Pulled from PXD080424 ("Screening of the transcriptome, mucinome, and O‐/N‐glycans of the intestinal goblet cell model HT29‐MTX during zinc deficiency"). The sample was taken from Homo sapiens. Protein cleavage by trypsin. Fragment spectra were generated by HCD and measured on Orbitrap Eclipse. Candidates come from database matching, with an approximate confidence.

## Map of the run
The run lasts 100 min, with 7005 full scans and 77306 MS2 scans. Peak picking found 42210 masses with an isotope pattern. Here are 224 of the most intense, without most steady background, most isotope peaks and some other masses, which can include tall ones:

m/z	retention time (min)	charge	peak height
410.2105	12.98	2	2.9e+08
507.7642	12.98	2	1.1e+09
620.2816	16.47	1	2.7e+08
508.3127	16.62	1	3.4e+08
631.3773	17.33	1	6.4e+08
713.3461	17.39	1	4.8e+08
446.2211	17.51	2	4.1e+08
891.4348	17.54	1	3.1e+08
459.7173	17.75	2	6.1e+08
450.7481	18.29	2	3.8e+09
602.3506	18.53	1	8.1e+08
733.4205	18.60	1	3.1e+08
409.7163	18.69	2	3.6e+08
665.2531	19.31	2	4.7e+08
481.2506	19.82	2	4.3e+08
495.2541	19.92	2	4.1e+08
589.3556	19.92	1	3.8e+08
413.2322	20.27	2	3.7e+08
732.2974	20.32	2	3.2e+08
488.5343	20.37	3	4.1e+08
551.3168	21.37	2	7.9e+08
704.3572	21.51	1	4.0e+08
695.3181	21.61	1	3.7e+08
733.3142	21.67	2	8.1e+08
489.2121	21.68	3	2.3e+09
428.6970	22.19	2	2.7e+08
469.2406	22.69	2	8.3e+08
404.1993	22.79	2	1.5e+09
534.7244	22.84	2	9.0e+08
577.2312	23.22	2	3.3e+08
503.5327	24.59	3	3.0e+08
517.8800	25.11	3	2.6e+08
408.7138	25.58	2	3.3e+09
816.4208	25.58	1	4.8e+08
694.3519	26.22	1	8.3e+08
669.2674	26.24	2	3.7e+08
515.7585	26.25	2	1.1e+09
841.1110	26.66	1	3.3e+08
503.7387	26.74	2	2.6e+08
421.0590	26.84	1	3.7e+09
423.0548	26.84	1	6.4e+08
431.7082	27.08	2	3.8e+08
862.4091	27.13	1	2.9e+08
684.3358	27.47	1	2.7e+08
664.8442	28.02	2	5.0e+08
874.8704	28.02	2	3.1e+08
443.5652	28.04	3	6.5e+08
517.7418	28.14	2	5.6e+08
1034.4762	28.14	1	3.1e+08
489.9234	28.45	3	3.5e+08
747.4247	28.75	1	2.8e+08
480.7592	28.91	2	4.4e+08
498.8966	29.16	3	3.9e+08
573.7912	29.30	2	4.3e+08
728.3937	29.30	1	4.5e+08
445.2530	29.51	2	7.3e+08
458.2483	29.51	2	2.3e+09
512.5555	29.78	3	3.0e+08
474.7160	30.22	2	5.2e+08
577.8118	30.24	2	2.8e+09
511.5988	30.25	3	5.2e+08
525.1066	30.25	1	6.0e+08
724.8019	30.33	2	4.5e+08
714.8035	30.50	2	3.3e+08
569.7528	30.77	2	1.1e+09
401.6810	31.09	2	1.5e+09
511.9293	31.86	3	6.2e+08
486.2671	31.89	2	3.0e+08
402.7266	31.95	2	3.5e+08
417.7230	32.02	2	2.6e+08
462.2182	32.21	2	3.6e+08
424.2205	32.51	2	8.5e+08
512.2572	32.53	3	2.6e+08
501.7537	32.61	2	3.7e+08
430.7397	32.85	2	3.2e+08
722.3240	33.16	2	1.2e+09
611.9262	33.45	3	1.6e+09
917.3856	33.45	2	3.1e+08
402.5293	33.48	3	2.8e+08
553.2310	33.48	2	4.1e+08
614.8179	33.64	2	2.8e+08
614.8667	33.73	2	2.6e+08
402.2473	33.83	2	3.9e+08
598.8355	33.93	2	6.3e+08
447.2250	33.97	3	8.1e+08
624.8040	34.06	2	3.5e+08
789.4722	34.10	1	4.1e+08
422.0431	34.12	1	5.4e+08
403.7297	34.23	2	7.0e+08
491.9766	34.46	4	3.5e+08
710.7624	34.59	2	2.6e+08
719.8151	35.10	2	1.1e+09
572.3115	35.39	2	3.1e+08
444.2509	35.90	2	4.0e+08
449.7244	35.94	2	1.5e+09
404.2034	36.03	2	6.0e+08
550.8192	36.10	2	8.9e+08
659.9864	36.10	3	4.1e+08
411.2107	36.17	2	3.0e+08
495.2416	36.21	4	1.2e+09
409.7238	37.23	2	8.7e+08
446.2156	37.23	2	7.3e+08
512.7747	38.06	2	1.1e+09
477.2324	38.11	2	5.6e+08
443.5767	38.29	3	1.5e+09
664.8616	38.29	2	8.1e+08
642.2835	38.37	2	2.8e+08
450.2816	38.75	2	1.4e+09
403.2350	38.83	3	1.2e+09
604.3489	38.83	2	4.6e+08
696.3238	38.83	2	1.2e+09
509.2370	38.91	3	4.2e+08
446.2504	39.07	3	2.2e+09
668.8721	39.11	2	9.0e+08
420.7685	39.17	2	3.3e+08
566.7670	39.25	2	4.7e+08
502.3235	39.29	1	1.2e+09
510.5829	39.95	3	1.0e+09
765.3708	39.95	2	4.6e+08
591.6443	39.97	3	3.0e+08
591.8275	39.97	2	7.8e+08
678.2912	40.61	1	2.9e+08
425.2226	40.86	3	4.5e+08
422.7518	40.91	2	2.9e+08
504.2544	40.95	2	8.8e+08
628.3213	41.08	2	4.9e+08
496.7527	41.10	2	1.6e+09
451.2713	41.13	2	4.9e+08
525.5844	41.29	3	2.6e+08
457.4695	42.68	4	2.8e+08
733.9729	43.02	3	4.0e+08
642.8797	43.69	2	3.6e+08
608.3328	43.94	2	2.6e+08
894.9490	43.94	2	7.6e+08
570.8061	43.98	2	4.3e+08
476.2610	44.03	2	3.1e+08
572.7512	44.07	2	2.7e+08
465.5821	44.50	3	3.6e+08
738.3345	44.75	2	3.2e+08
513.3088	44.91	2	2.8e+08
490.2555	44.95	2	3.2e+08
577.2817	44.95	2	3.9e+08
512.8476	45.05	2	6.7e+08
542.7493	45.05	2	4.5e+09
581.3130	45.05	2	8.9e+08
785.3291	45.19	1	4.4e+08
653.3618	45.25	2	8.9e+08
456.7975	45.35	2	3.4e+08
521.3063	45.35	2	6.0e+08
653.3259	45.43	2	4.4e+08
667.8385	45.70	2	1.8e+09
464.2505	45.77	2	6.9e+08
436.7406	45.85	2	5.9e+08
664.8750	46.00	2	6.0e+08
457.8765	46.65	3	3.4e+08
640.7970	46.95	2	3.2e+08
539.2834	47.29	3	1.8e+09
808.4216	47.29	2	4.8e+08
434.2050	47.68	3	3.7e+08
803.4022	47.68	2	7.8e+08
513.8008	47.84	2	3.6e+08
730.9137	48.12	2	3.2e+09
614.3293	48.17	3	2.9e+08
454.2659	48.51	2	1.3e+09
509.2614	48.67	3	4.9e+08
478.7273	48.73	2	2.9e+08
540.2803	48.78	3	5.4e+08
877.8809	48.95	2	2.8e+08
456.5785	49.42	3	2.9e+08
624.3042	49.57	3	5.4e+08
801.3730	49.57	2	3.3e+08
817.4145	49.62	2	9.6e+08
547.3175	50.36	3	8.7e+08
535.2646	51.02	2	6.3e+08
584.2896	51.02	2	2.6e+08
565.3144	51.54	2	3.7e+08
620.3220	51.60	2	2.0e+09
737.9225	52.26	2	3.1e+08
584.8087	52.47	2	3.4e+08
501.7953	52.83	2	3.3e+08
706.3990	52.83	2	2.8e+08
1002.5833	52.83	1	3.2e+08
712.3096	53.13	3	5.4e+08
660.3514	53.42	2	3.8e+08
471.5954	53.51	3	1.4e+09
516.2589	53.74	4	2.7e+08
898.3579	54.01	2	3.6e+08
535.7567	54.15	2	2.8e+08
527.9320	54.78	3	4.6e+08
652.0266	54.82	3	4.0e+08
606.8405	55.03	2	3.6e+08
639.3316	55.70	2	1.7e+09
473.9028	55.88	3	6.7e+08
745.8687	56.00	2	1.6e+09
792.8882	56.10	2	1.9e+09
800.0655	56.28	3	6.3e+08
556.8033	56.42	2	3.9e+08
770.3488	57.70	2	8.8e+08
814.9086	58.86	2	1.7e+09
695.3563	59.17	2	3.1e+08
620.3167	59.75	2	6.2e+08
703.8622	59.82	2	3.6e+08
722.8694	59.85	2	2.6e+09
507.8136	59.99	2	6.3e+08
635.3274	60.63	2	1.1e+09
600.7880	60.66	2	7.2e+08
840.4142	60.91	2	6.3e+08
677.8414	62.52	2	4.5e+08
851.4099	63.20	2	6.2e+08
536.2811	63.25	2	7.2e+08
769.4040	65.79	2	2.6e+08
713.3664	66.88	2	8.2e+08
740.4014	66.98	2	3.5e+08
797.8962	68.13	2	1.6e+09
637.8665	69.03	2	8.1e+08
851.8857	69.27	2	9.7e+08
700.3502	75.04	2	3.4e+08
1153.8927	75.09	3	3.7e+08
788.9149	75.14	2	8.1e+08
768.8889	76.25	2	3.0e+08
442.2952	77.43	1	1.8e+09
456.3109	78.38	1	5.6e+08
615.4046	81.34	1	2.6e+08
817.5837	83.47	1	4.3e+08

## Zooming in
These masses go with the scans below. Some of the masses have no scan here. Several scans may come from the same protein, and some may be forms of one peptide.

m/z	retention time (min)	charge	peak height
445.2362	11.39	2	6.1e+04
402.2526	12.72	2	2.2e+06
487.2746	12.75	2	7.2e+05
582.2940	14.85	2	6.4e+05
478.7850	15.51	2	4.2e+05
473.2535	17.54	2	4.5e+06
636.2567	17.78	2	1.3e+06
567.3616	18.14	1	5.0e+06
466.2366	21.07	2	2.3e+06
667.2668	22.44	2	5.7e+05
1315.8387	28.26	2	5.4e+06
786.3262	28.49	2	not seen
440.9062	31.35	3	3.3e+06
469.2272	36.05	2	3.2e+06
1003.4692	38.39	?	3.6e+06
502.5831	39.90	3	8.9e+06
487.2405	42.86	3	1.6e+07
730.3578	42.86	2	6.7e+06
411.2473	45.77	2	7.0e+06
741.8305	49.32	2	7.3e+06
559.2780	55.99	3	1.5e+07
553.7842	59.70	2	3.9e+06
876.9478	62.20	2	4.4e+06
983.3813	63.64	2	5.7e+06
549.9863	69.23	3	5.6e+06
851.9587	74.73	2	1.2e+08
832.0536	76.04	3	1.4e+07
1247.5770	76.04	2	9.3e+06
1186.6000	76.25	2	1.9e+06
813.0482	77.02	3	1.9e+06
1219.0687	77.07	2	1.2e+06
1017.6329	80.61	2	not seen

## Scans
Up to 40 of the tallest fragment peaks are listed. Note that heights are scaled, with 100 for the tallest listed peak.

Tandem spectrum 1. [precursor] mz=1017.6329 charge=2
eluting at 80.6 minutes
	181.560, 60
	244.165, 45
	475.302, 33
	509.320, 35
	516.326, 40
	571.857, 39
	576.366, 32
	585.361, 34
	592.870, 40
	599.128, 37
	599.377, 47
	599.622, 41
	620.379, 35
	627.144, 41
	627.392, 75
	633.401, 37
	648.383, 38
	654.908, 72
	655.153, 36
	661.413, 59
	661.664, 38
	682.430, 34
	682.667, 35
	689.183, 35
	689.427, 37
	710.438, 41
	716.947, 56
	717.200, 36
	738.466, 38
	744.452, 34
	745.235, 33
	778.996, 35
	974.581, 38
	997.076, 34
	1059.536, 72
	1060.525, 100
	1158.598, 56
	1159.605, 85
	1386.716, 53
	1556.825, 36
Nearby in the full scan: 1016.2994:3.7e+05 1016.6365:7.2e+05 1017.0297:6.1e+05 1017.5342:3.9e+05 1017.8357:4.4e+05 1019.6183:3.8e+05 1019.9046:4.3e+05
Peak annotations: -
Candidates: unassigned

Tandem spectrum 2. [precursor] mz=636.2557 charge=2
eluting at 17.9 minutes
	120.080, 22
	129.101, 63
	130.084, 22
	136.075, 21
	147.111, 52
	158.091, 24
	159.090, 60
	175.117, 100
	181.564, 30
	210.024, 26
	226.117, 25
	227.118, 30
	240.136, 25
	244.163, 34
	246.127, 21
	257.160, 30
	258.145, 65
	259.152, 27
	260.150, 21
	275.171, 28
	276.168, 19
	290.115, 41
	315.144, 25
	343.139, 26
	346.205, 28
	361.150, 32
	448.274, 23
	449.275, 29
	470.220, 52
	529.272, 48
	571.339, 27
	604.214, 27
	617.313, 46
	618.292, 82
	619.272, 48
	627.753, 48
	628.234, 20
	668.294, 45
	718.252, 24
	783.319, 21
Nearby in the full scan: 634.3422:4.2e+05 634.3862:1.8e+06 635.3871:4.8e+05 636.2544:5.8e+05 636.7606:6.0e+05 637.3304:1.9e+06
Peak annotations:
136.075 → imm(Y)
158.091 → y1-NH3
175.117 → y1
470.220 → y7^2+
604.214 → b5
668.294 → y5
718.252 → b6
783.319 → y6
Candidates:
- GC[Carbamidomethyl]DRDNYSER - 99%

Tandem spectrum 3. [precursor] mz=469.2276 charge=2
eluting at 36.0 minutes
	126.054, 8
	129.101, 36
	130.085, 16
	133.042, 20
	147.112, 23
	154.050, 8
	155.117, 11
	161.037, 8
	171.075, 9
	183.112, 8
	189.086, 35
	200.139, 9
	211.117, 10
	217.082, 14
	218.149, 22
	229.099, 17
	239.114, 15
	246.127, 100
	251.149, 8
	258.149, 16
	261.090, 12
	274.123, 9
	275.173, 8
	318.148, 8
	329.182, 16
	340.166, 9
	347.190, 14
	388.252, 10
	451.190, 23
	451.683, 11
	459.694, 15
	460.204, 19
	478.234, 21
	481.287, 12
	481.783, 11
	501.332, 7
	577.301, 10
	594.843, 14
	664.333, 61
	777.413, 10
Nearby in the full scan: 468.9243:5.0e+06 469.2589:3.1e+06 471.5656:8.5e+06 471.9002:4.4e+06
Peak annotations:
129.101 → y1-H2O
130.085 → y1-NH3
133.042 → a1
147.112 → y1
200.139 → y2-H2O
218.149 → y2
246.127 → a2
261.090 → int(ME)
274.123 → b2
318.148 → int(SVM)
329.182 → y3-H2O
347.190 → y3
478.234 → y4
577.301 → y5
664.333 → y6
777.413 → y7
Candidates:
- C[Carbamidomethyl]LSVMEAK - 99%

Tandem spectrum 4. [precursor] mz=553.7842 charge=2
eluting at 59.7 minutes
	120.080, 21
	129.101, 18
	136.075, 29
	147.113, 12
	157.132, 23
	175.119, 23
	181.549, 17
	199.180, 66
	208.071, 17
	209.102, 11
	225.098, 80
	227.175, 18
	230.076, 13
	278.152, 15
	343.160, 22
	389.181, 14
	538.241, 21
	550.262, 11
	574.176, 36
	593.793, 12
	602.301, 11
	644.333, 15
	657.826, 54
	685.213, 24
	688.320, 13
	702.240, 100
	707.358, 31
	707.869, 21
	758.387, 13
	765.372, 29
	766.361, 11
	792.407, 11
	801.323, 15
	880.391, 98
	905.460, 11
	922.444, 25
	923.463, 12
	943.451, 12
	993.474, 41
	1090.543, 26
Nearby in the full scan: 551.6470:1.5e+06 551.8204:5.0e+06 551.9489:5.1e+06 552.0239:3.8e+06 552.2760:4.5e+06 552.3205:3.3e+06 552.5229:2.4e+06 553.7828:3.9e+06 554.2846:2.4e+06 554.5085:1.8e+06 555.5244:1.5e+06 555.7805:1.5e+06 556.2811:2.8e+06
Peak annotations:
129.101 → y1-H2O
147.113 → y1
199.180 → a2
227.175 → b2
278.152 → y2
343.160 → int(LDN)
389.181 → y3-H2O
538.241 → y4
765.372 → y6
880.391 → y7
993.474 → y8
Candidates:
- ILDNLMEMK - 99%

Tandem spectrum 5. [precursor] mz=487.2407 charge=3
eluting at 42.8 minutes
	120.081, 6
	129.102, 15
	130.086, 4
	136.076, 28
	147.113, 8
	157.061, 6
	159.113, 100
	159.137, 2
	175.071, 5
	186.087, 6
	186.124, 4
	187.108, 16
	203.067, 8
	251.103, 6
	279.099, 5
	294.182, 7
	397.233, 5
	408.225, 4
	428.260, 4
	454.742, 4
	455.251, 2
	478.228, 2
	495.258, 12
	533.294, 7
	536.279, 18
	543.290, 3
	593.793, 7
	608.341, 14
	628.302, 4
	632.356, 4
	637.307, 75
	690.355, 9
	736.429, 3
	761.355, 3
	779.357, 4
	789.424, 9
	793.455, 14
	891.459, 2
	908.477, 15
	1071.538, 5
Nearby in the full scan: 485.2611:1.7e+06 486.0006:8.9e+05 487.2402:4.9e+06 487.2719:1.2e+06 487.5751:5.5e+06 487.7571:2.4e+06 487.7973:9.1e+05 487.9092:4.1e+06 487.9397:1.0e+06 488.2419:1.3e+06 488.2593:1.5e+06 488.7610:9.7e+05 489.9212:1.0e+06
Peak annotations:
120.081 → imm(F)
129.102 → y1-H2O
130.086 → y1-NH3
136.076 → imm(Y)
147.113 → y1
159.113 → a2
175.071 → int(SD-CO)
186.124 → int(GK)
187.108 → b2
203.067 → int(SD)
251.103 → int(DY-CO)
279.099 → int(DY)
294.182 → y2
397.233 → y7^2+
408.225 → y3
454.742 → y8^2+
478.228 → y4-NH3
495.258 → y4
536.279 → y9^2+
593.793 → y10^2+
608.341 → y5
628.302 → y11-H2O^2+
637.307 → y11^2+
736.429 → y6
793.455 → y7
891.459 → y8-NH3
908.477 → y8
1071.538 → y9
Candidates:
- SVSDYDGKLSNFK - 99%

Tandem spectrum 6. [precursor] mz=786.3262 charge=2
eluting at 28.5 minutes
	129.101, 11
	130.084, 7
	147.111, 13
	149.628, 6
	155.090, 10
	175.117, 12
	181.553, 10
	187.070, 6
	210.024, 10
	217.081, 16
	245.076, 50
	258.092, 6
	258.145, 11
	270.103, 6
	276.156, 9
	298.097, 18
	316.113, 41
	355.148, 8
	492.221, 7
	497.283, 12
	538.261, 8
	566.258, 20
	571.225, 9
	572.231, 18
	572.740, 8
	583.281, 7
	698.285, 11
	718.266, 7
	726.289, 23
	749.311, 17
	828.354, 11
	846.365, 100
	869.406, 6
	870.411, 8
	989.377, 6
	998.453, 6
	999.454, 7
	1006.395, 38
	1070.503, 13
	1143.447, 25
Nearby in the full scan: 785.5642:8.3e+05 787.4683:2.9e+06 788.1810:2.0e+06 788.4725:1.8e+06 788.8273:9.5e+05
Peak annotations:
129.101 → y1-H2O
130.084 → y1-NH3
147.111 → y1
217.081 → a2
245.076 → b2
258.092 → int(C[Carbamidomethyl]P)
258.145 → y2-H2O
270.103 → int(HC[Carbamidomethyl]-CO)
276.156 → y2
298.097 → int(HC[Carbamidomethyl])
316.113 → b3
492.221 → y4
538.261 → a5
566.258 → b5
572.231 → y9^2+
726.289 → b6
749.311 → y6
828.354 → y7-H2O
846.365 → y7
989.377 → y8-NH3
1006.395 → y8
1143.447 → y9
Candidates:
- DEAIHC[Carbamidomethyl]PPC[Carbamidomethyl]SEEK - 99%

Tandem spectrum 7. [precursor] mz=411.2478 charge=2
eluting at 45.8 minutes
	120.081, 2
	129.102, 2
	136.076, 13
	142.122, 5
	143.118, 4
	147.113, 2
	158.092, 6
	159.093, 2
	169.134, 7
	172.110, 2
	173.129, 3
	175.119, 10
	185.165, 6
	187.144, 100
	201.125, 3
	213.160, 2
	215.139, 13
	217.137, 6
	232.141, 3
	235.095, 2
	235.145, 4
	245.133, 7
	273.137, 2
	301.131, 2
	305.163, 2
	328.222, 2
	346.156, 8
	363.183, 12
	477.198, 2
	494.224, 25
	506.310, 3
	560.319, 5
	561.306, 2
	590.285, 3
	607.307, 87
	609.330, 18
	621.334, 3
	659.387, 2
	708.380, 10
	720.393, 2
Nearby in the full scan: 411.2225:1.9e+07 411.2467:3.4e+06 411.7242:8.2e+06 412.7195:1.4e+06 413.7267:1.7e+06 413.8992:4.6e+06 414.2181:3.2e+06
Peak annotations: -
Candidates: none found
Part of the spectrum fits: TILMMGR/2 at m/z 411.22, with y1 175.119, b2 215.139, y2 232.141, b3 328.222, y3 363.183, y4 494.224, y5 607.307, y6 720.393

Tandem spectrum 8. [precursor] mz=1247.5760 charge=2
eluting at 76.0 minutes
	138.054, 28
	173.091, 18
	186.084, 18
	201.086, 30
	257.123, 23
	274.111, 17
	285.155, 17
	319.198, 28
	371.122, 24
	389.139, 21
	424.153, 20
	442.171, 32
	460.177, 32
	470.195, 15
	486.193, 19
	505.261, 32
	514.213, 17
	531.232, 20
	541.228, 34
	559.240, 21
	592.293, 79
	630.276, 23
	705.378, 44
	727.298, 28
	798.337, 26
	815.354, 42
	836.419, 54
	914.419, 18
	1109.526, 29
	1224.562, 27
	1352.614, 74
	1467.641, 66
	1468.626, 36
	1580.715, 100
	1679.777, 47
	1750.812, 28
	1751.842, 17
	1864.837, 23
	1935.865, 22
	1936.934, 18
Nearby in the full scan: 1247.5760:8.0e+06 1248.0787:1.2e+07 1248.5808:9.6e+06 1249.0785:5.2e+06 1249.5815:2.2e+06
Peak annotations:
173.091 → a2
201.086 → b2
257.123 → int(ANA)
285.155 → int(VAN)
319.198 → y3
505.261 → y5
541.228 → b6-H2O
559.240 → b6
592.293 → y6
630.276 → b7
705.378 → y7
727.298 → b8-NH3
798.337 → b9-NH3
815.354 → b9
836.419 → y8
914.419 → b10
1109.526 → y10
1224.562 → y11
1352.614 → y13
1467.641 → y14
1580.715 → y15
1679.777 → y16
1750.812 → y17
Candidates:
- AEGSDVANAVLDGADC[Carbamidomethyl]IMLSGETAK - 99%

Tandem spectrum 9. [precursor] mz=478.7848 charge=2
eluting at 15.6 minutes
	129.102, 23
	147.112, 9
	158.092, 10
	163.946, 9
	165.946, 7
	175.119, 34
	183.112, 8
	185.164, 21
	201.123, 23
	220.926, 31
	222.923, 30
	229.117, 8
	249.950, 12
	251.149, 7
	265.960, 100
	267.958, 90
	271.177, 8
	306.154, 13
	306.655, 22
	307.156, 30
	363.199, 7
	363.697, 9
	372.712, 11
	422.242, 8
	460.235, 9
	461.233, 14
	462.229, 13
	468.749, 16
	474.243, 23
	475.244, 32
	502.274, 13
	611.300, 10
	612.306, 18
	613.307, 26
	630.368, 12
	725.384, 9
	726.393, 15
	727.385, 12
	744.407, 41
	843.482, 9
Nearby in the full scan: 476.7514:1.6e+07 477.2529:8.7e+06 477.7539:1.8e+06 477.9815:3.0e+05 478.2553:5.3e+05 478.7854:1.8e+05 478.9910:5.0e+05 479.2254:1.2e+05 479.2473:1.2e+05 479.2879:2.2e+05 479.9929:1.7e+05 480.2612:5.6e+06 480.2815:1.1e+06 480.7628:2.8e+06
Peak annotations:
158.092 → y1-NH3
175.119 → y1
185.164 → a2
372.712 → y6^2+
422.242 → y7^2+
502.274 → y4
630.368 → y5
727.385 → y6-NH3
744.407 → y6
843.482 → y7
Candidates:
- IVNKNNVR - 99%

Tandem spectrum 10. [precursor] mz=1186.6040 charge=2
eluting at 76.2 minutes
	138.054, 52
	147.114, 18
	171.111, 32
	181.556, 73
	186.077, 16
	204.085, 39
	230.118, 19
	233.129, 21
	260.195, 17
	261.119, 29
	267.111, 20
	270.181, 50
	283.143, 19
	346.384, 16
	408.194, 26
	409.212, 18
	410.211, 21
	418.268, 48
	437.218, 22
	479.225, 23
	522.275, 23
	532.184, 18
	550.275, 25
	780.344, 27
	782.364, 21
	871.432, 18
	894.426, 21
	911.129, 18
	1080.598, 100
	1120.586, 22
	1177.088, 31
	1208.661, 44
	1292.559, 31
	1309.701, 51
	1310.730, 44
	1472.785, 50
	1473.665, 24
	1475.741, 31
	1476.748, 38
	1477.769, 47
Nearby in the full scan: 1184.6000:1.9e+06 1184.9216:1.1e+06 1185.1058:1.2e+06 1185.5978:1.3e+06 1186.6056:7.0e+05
Peak annotations:
147.114 → y1
171.111 → b2
260.195 → y2
270.181 → b3
418.268 → y4
479.225 → int(APYF)
1080.598 → y10
1208.661 → y12
1309.701 → y13
1472.785 → y14
Candidates:
- IGVVGGC[Carbamidomethyl]QEYTGAPYFAAISALK - 90%

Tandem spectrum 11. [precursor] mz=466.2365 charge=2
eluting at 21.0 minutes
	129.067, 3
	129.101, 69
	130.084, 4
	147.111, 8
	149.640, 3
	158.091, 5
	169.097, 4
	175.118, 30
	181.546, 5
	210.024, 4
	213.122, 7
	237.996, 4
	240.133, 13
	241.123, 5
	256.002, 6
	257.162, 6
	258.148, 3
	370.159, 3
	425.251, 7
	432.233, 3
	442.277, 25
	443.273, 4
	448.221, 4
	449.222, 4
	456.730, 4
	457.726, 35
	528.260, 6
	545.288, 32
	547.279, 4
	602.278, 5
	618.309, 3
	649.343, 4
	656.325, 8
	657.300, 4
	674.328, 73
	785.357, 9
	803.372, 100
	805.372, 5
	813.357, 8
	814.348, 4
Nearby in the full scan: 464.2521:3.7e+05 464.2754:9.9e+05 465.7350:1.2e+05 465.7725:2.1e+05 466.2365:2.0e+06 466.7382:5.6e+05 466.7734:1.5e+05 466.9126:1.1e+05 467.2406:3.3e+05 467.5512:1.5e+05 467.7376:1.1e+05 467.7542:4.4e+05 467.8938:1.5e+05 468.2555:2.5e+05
Peak annotations:
158.091 → y1-NH3
169.097 → int(PA)
175.118 → y1
240.133 → b2-H2O
257.162 → y2-NH3
258.148 → b2
370.159 → b3-NH3
425.251 → y4-NH3
442.277 → y4
457.726 → parent-NH3^2+
528.260 → y5-NH3
545.288 → y5
656.325 → y6-H2O
657.300 → y6-NH3
674.328 → y6
785.357 → y7-H2O
803.372 → y7
Candidates:
- KEECPAVR - 99%

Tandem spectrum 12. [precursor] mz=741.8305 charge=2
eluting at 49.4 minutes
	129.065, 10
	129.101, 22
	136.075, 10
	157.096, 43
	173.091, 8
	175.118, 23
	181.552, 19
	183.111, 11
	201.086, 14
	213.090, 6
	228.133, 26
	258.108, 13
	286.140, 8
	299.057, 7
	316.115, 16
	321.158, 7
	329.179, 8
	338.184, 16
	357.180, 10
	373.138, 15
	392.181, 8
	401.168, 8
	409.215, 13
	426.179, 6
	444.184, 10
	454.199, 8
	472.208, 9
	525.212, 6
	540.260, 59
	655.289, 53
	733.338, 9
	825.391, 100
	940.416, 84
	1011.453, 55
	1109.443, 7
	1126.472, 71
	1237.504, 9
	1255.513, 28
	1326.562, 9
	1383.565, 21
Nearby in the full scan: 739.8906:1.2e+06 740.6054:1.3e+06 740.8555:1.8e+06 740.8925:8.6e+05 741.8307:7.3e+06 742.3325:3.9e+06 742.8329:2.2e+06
Peak annotations:
129.065 → int(GA)
129.101 → a2
136.075 → imm(Y)
157.096 → b2
173.091 → int(AE-CO)
175.118 → y1
201.086 → int(AE)
228.133 → b3
258.108 → int(GAE)
286.140 → int(DGI)
316.115 → int(AED)
321.158 → y2-NH3
329.179 → a4
338.184 → y2
357.180 → b4
401.168 → int(DGID)
409.215 → y3
454.199 → b5-H2O
472.208 → b5
540.260 → y4
655.289 → y5
825.391 → y7
940.416 → y8
1011.453 → y9
1109.443 → y10-NH3
1126.472 → y10
1237.504 → y11-H2O
1255.513 → y11
1326.562 → y12
1383.565 → y13
Candidates:
- VGAEDADGIDMAYR - 99%

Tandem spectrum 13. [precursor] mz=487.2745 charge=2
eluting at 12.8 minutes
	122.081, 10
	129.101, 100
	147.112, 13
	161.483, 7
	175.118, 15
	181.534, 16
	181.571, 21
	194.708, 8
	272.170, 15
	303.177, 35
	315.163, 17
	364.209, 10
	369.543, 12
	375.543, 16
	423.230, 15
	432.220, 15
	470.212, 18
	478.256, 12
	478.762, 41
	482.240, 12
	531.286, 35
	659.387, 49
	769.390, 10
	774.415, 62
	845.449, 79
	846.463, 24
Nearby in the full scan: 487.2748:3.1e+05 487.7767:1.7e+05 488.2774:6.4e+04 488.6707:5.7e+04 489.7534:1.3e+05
Peak annotations:
175.118 → y1
303.177 → y2
315.163 → b3
423.230 → y7^2+
432.220 → y3
478.762 → parent-NH3^2+
531.286 → y4
659.387 → y5
774.415 → y6
845.449 → y7
Candidates:
- KADKVEQR - 99%

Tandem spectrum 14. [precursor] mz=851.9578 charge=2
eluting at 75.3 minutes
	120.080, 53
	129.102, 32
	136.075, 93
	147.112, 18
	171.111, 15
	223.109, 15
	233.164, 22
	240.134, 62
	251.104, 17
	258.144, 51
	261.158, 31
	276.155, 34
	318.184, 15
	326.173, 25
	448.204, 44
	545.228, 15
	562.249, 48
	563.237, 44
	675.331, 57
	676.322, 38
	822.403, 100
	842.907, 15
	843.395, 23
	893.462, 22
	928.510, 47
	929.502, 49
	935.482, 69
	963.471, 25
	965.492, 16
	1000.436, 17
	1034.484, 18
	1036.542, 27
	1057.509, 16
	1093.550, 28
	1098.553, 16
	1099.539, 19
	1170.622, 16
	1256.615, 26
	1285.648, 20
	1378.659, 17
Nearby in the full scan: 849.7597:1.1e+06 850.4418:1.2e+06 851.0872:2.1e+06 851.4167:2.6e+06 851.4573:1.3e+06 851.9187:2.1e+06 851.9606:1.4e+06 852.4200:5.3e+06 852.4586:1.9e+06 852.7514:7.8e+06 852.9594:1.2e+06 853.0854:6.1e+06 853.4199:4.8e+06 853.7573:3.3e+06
Peak annotations: -
Candidates: no confident match

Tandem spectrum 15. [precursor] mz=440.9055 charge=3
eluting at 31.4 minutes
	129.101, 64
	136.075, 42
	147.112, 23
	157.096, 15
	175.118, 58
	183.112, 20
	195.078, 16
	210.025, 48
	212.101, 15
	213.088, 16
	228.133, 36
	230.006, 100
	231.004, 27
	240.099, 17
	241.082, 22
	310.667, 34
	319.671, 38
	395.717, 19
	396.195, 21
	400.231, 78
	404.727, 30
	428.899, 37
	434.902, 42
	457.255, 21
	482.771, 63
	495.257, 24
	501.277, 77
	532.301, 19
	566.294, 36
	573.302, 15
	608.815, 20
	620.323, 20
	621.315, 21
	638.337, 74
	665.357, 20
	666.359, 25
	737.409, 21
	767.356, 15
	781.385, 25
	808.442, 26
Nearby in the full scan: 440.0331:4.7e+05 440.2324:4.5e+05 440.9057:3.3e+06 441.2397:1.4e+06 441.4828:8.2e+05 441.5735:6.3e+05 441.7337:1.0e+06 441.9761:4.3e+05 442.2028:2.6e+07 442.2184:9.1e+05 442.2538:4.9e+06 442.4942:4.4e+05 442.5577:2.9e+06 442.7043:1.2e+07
Peak annotations:
129.101 → int(VG-CO)
157.096 → int(VG)
175.118 → y1
228.133 → int(GVA)
240.099 → b2-H2O
241.082 → b2-NH3
310.667 → y5-H2O^2+
319.671 → y5^2+
395.717 → y7-H2O^2+
400.231 → y3
404.727 → y7^2+
434.902 → parent-H2O^3+
482.771 → y9^2+
495.257 → b5-H2O
501.277 → y4
532.301 → y10^2+
566.294 → b6-H2O
620.323 → y5-H2O
621.315 → y5-NH3
638.337 → y5
665.357 → b7-H2O
737.409 → y6
808.442 → y7
Candidates:
- QEVGVAVHTPQR - 99%

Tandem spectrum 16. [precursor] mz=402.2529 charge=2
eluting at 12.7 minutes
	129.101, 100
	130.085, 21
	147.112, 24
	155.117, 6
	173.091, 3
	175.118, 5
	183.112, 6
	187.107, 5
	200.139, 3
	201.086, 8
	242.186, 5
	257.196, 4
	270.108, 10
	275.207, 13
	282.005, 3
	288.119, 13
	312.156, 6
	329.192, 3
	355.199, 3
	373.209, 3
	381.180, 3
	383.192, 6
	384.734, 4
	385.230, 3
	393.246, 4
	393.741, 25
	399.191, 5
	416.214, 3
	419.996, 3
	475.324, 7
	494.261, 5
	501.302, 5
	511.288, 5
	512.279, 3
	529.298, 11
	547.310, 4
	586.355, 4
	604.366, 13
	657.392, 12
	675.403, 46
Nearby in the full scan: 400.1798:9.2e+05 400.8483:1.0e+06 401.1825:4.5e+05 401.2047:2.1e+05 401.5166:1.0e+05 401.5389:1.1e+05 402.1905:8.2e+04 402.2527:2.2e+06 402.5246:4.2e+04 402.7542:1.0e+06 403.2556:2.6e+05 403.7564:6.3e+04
Peak annotations:
129.101 → y1-H2O
130.085 → y1-NH3
147.112 → y1
173.091 → int(AE-CO)
183.112 → b2-NH3
200.139 → b2
201.086 → int(AE)
242.186 → int(LK)
257.196 → y2-H2O
270.108 → int(AES-H2O)
275.207 → y2
288.119 → int(AES)
312.156 → b3-NH3
393.246 → parent-H2O^2+
393.741 → parent-NH3^2+
399.191 → b4-NH3
416.214 → b4
475.324 → y4
501.302 → a5
511.288 → b5-H2O
529.298 → b5
586.355 → y5-H2O
604.366 → y5
657.392 → b6
675.403 → y6
Candidates:
- KAESLKK - 99%

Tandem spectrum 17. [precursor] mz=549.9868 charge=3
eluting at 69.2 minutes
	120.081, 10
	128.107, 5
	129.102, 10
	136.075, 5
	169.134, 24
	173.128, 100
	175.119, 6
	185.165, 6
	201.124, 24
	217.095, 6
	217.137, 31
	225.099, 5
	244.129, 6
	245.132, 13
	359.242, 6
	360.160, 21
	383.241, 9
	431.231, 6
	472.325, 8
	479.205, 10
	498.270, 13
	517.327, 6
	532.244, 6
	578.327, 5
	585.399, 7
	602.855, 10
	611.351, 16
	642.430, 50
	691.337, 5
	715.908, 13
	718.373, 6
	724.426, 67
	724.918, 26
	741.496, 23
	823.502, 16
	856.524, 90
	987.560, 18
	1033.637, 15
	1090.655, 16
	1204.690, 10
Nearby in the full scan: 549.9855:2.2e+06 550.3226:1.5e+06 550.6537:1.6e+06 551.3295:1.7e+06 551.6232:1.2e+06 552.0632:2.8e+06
Peak annotations:
129.102 → y1-H2O
173.128 → a2
201.124 → b2
244.129 → int(VSG)
383.241 → y3
498.270 → y4
517.327 → y9^2+
602.855 → y11^2+
611.351 → y5
715.908 → y14-NH3^2+
724.426 → y6
823.502 → y7
1033.637 → y9
1090.655 → y10
1204.690 → y11
Candidates:
- TVSGVNGPLVILDHVK - 99%

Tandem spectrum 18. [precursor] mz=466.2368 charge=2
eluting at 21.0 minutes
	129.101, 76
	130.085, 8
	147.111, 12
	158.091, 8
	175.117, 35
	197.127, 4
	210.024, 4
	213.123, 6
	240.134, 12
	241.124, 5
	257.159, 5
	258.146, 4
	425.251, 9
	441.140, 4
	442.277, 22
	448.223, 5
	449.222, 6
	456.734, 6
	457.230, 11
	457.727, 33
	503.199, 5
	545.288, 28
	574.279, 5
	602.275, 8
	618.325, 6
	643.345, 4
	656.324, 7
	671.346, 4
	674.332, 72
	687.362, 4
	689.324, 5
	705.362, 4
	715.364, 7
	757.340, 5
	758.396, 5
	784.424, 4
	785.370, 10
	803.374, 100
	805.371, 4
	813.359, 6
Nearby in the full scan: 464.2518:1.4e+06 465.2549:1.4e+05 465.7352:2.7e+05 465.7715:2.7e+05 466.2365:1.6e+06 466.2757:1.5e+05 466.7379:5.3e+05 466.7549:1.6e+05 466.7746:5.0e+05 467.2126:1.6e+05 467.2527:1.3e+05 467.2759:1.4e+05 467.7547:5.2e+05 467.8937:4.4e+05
Same precursor as scan 11 and at about the same time. The peaks in common include scan 11's b2, y1, y4, y5, y6 and y7.
Peak annotations:
158.091 → y1-NH3
175.117 → y1
240.134 → b2-H2O
257.159 → y2-NH3
258.146 → b2
425.251 → y4-NH3
442.277 → y4
457.230 → parent-H2O^2+
457.727 → parent-NH3^2+
545.288 → y5
656.324 → y6-H2O
674.332 → y6
785.370 → y7-H2O
803.374 → y7
Candidates:
- KEECPAVR - 99%

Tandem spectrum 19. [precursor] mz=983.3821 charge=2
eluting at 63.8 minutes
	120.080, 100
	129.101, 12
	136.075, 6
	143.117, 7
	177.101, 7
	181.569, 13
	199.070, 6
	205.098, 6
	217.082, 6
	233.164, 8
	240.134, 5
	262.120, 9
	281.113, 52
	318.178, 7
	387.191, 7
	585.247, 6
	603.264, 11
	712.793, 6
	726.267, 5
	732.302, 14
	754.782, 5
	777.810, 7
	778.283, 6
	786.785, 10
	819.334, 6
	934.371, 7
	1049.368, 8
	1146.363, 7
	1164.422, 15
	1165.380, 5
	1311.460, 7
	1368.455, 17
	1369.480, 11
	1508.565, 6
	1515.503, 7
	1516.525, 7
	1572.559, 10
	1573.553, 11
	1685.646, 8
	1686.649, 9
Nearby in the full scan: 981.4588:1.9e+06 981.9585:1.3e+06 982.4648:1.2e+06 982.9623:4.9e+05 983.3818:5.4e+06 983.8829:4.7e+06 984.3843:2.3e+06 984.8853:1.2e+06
Peak annotations:
120.080 → imm(F)
177.101 → int(GF-CO)
199.070 → int(ES-H2O)
205.098 → int(GF)
217.082 → int(ES)
240.134 → b2-H2O
262.120 → int(GFG)
281.113 → y2
318.178 → int(FGL)
387.191 → b3
585.247 → b5-H2O
603.264 → b5
732.302 → b6
778.283 → b14-NH3^2+
786.785 → b14^2+
819.334 → b7
934.371 → b8
1164.422 → b10
1311.460 → b11
1368.455 → b12
1508.565 → b14-CH4SO
1572.559 → b14
1573.553 → b14 M+1
1685.646 → b15
1686.649 → b15 M+1
Candidates:
- KEESEESDDDM[Oxidation]GFGLFD - 99%

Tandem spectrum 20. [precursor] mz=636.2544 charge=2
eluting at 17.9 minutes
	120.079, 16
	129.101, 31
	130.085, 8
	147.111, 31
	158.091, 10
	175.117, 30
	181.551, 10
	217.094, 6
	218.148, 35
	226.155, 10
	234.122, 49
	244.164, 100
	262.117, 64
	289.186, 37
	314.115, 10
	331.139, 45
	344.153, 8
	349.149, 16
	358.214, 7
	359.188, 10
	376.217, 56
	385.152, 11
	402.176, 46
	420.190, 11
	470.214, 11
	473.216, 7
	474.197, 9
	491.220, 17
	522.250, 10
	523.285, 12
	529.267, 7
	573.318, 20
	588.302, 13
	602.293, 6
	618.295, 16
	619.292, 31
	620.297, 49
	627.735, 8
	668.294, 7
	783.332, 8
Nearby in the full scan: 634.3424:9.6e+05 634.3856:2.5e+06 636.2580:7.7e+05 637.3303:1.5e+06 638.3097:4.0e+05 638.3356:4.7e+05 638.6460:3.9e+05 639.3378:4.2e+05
Same precursor as scan 2 and at about the same time. Recurring here: scan 2's y1, y5, y6 and y7^2+.
Peak annotations:
158.091 → y1-NH3
175.117 → y1
470.214 → y7^2+
627.735 → parent-NH3^2+
668.294 → y5
783.332 → y6
Candidates:
- GC[Carbamidomethyl]DRDNYSER - 90%

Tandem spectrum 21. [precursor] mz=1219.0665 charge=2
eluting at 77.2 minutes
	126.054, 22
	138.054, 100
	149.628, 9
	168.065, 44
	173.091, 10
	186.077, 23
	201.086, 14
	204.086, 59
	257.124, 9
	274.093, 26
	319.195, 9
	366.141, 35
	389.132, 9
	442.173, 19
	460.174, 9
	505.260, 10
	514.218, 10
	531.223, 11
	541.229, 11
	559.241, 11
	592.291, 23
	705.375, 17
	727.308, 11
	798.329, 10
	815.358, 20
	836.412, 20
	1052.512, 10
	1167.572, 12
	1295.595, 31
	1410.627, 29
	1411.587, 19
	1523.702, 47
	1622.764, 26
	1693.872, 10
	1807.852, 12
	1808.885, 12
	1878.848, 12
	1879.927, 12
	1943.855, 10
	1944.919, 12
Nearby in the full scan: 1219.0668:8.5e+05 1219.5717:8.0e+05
Relative to scan 8, this peptide measures about 57.02 Da lighter. Recurring here: that scan's b2, b6, b9, y3, y5, y6, y7 and y8. Shifted by that mass: scan 8's y10 to 1052.512, y13 to 1295.595, y14 to 1410.627, y15 to 1523.702, y16 to 1622.764.
Peak annotations:
173.091 → a2
201.086 → b2
257.124 → int(ANA)
319.195 → y3
389.132 → int(EGSD)
460.174 → b5
505.260 → y5
541.229 → b6-H2O
559.241 → b6
592.291 → y6
705.375 → y7
798.329 → b9-NH3
815.358 → b9
836.412 → y8
1052.512 → y10
1295.595 → y13
1410.627 → y14
1523.702 → y15
1622.764 → y16
1807.852 → y18
Candidates:
- AEGSDVANAVLDGADCIMLSGETAK - 99%

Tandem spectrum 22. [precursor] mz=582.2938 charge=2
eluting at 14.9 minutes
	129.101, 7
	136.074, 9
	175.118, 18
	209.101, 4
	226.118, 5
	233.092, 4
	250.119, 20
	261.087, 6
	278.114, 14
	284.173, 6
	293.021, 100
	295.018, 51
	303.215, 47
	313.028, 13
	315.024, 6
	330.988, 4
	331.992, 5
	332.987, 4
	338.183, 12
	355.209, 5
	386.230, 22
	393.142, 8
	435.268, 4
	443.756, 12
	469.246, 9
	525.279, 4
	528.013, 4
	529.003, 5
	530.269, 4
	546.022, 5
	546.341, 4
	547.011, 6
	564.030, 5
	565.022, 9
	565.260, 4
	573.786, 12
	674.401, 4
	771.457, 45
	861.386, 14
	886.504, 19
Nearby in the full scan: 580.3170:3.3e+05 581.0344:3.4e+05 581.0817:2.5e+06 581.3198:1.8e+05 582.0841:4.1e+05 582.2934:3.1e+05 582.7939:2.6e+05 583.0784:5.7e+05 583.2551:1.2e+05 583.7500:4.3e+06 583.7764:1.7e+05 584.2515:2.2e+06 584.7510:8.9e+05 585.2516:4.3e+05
Peak annotations:
136.074 → imm(Y)
175.118 → y1
250.119 → a2
261.087 → b2-NH3
278.114 → b2
303.215 → y2
386.230 → y6^2+
393.142 → b3
469.246 → int(DPQK)
525.279 → y8^2+
546.341 → y4
573.786 → parent-NH3^2+
674.401 → y5
771.457 → y6
861.386 → b7
Candidates:
- NYDPQKDKR - 99%

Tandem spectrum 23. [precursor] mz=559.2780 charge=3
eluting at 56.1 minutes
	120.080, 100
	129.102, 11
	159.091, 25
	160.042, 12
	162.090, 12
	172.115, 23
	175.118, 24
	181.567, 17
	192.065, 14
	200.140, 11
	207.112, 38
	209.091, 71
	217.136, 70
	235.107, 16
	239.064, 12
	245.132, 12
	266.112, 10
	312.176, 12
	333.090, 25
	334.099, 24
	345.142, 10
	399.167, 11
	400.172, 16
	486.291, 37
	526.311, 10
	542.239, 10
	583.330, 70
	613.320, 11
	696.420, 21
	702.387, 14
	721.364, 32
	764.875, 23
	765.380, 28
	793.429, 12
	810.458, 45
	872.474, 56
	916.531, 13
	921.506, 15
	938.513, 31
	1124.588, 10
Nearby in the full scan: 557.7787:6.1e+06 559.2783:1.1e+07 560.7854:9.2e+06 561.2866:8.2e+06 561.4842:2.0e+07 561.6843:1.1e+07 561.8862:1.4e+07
Peak annotations:
120.080 → imm(F)
159.091 → imm(W)
175.118 → y1
207.112 → a2
235.107 → b2
312.176 → y2
526.311 → y4
583.330 → y5
613.320 → y10^2+
696.420 → y6
721.364 → y12^2+
764.875 → y13^2+
765.380 → y13^2+ M+1
793.429 → y7-NH3
810.458 → y7
938.513 → y8
1124.588 → y9
Candidates:
- FSSETWQNLGTLHR - 99%

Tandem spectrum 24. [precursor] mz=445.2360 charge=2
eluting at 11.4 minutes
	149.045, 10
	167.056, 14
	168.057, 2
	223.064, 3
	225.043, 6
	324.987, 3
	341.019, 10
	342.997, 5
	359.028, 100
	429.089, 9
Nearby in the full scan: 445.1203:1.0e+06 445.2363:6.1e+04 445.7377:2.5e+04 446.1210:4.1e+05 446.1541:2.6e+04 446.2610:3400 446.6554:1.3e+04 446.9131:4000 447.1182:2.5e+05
Peak annotations: -
Candidates:
- KHENHPK - 60%
- none of these - 40%

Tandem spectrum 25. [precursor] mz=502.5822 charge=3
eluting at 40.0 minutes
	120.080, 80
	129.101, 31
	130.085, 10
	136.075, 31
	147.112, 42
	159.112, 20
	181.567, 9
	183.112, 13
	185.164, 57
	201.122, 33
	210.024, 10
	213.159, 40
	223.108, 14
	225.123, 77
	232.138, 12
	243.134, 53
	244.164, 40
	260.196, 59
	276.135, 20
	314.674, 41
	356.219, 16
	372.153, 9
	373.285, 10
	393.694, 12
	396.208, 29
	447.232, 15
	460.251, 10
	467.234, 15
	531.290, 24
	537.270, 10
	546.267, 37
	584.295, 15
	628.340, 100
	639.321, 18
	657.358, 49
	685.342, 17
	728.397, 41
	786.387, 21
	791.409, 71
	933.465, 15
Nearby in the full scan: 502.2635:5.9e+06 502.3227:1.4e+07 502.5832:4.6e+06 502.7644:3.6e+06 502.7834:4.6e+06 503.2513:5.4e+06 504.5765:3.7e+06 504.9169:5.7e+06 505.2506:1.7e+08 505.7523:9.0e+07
Peak annotations:
120.080 → imm(F)
201.122 → a2
232.138 → y2
393.694 → y7^2+
447.232 → y4
467.234 → y8^2+
537.270 → y10-H2O^2+
546.267 → y10^2+
584.295 → y5
639.321 → y12^2+
685.342 → y6
786.387 → y7
933.465 → y8
Candidates:
- EVSVSAFTTHSQGR - 99%

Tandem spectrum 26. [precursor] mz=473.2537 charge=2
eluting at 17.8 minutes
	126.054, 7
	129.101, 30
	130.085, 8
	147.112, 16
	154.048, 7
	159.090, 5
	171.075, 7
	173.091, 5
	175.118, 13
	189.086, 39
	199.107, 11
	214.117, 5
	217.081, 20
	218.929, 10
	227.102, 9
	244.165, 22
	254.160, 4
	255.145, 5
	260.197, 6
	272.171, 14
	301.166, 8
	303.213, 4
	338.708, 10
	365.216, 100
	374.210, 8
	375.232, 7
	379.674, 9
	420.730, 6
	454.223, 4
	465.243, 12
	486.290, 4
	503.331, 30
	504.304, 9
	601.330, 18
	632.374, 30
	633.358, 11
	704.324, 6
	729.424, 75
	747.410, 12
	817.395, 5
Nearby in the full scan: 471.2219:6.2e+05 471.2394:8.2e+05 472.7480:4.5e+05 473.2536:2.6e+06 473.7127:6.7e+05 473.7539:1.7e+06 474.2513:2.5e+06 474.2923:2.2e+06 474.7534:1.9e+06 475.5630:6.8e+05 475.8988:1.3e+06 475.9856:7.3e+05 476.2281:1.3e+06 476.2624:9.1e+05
Peak annotations:
129.101 → y1-H2O
130.085 → y1-NH3
147.112 → y1
189.086 → a2
199.107 → int(EP-CO)
217.081 → b2
227.102 → int(EP)
303.213 → y2
365.216 → y6^2+
420.730 → y7-H2O^2+
503.331 → y4
632.374 → y5
729.424 → y6
Candidates:
- SEPESIRK - 99%

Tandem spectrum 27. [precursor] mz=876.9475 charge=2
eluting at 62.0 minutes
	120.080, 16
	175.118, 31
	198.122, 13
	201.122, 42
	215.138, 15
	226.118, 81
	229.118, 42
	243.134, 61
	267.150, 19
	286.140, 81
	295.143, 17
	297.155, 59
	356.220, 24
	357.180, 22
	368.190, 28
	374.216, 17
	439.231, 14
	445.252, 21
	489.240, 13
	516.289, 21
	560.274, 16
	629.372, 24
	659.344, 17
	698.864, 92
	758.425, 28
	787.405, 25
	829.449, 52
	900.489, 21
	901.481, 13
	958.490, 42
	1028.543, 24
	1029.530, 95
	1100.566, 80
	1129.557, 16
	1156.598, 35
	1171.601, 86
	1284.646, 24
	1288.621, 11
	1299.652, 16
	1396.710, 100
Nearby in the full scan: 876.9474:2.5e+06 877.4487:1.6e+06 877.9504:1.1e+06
Peak annotations:
175.118 → y1
198.122 → int(PQ-CO)
201.122 → a2
226.118 → int(PQ)
229.118 → b2
286.140 → b3
297.155 → int(APQ)
357.180 → b4
368.190 → int(APQA)
374.216 → y3
439.231 → int(PQAAA)
445.252 → y4
516.289 → y5
629.372 → y6
698.864 → y14^2+
758.425 → y7
829.449 → y8
958.490 → y9
1029.530 → y10
1100.566 → y11
1171.601 → y12
1299.652 → y13
1396.710 → y14
Candidates:
- DLGAPQAAAEAELAAAQR - 99%
Probably mixed in: LEILQQQLQVANEAR/2 at m/z 876.98, with b2 243.134, b3 356.220, y4 489.240, y5 560.274, y6 659.344, y7 787.405, y8 900.489, y9 1028.543, y10 1156.598

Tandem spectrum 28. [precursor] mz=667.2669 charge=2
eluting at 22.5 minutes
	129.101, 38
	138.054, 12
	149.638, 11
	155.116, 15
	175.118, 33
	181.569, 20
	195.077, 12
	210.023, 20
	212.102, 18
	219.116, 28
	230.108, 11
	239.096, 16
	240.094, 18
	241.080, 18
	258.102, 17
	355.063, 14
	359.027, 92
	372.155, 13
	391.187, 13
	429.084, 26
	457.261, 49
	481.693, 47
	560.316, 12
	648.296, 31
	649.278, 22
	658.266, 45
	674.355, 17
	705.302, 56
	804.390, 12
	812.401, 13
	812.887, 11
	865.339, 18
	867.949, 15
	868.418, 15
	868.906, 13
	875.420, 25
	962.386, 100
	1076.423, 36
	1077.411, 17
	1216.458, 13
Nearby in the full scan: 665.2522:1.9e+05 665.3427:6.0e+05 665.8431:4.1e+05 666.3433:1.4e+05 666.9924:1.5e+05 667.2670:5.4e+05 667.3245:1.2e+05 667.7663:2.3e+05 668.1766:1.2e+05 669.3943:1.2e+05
Peak annotations:
175.118 → y1
240.094 → b2-H2O
241.080 → b2-NH3
372.155 → b3
391.187 → y3
481.693 → y8^2+
658.266 → parent-H2O^2+
705.302 → y6
865.339 → y7
962.386 → y8
1076.423 → y9
Candidates:
- QENPC[Carbamidomethyl]GPC[Carbamidomethyl]SER - 99%

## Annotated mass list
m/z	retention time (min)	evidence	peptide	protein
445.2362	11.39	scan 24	KHENHPK (uncertain)	NUCB2, if the peptide is right
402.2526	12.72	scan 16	KAESLKK	AARS1
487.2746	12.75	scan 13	KADKVEQR	CCT7
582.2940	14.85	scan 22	NYDPQKDKR	RPL10A
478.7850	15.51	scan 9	IVNKNNVR	MET
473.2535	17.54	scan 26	SEPESIRK	CLTA
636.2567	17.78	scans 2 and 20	GC[Carbamidomethyl]DRDNYSER	CLSTN3
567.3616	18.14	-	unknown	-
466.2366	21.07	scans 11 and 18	KEECPAVR	P4HB
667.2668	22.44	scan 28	QENPC[Carbamidomethyl]GPC[Carbamidomethyl]SER	VEGFA
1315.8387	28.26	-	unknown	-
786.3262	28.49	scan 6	DEAIHC[Carbamidomethyl]PPC[Carbamidomethyl]SEEK	IGFBP4
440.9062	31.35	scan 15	QEVGVAVHTPQR	LAMA5
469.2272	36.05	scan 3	C[Carbamidomethyl]LSVMEAK	AARS1
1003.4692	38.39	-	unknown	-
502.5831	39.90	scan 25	EVSVSAFTTHSQGR	TSKU
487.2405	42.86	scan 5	SVSDYDGKLSNFK	P4HB
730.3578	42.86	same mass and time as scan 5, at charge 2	SVSDYDGKLSNFK	P4HB
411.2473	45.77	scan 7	unknown	-
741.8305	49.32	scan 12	VGAEDADGIDMAYR	AARS1
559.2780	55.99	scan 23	FSSETWQNLGTLHR	ABHD14B
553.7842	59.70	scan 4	ILDNLMEMK	SCFD1
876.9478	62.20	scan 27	DLGAPQAAAEAELAAAQR	LAMA5
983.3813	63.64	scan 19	KEESEESDDDM[Oxidation]GFGLFD	RPLP2 (or a close relative)
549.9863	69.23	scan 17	TVSGVNGPLVILDHVK	ATP6V1B2
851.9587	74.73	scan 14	unknown	-
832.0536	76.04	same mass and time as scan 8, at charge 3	AEGSDVANAVLDGADC[Carbamidomethyl]IMLSGETAK	PKM
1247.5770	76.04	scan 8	AEGSDVANAVLDGADC[Carbamidomethyl]IMLSGETAK	PKM
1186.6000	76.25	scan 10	IGVVGGC[Carbamidomethyl]QEYTGAPYFAAISALK	NAXD
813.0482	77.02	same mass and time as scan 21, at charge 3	AEGSDVANAVLDGADCIMLSGETAK	PKM
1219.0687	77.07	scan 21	AEGSDVANAVLDGADCIMLSGETAK	PKM
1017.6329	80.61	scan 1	unknown	-

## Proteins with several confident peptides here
- Scans 3, 12 and 16: 3 peptides of Alanine--tRNA ligase, cytoplasmic (AARS1, P49588). These scans cover residues 283-296 and 766-780 of its 968 residues.
- Scans 5, 11 and 18: 2 peptides of Protein disulfide-isomerase (P4HB, P07237). These scans cover residues 264-276 and 309-316 of its 508 residues.
- Scans 15 and 27: 2 peptides of Laminin subunit alpha-5 (LAMA5, O15230). These scans cover residues 1122-1133 and 2330-2347 of its 3695 residues.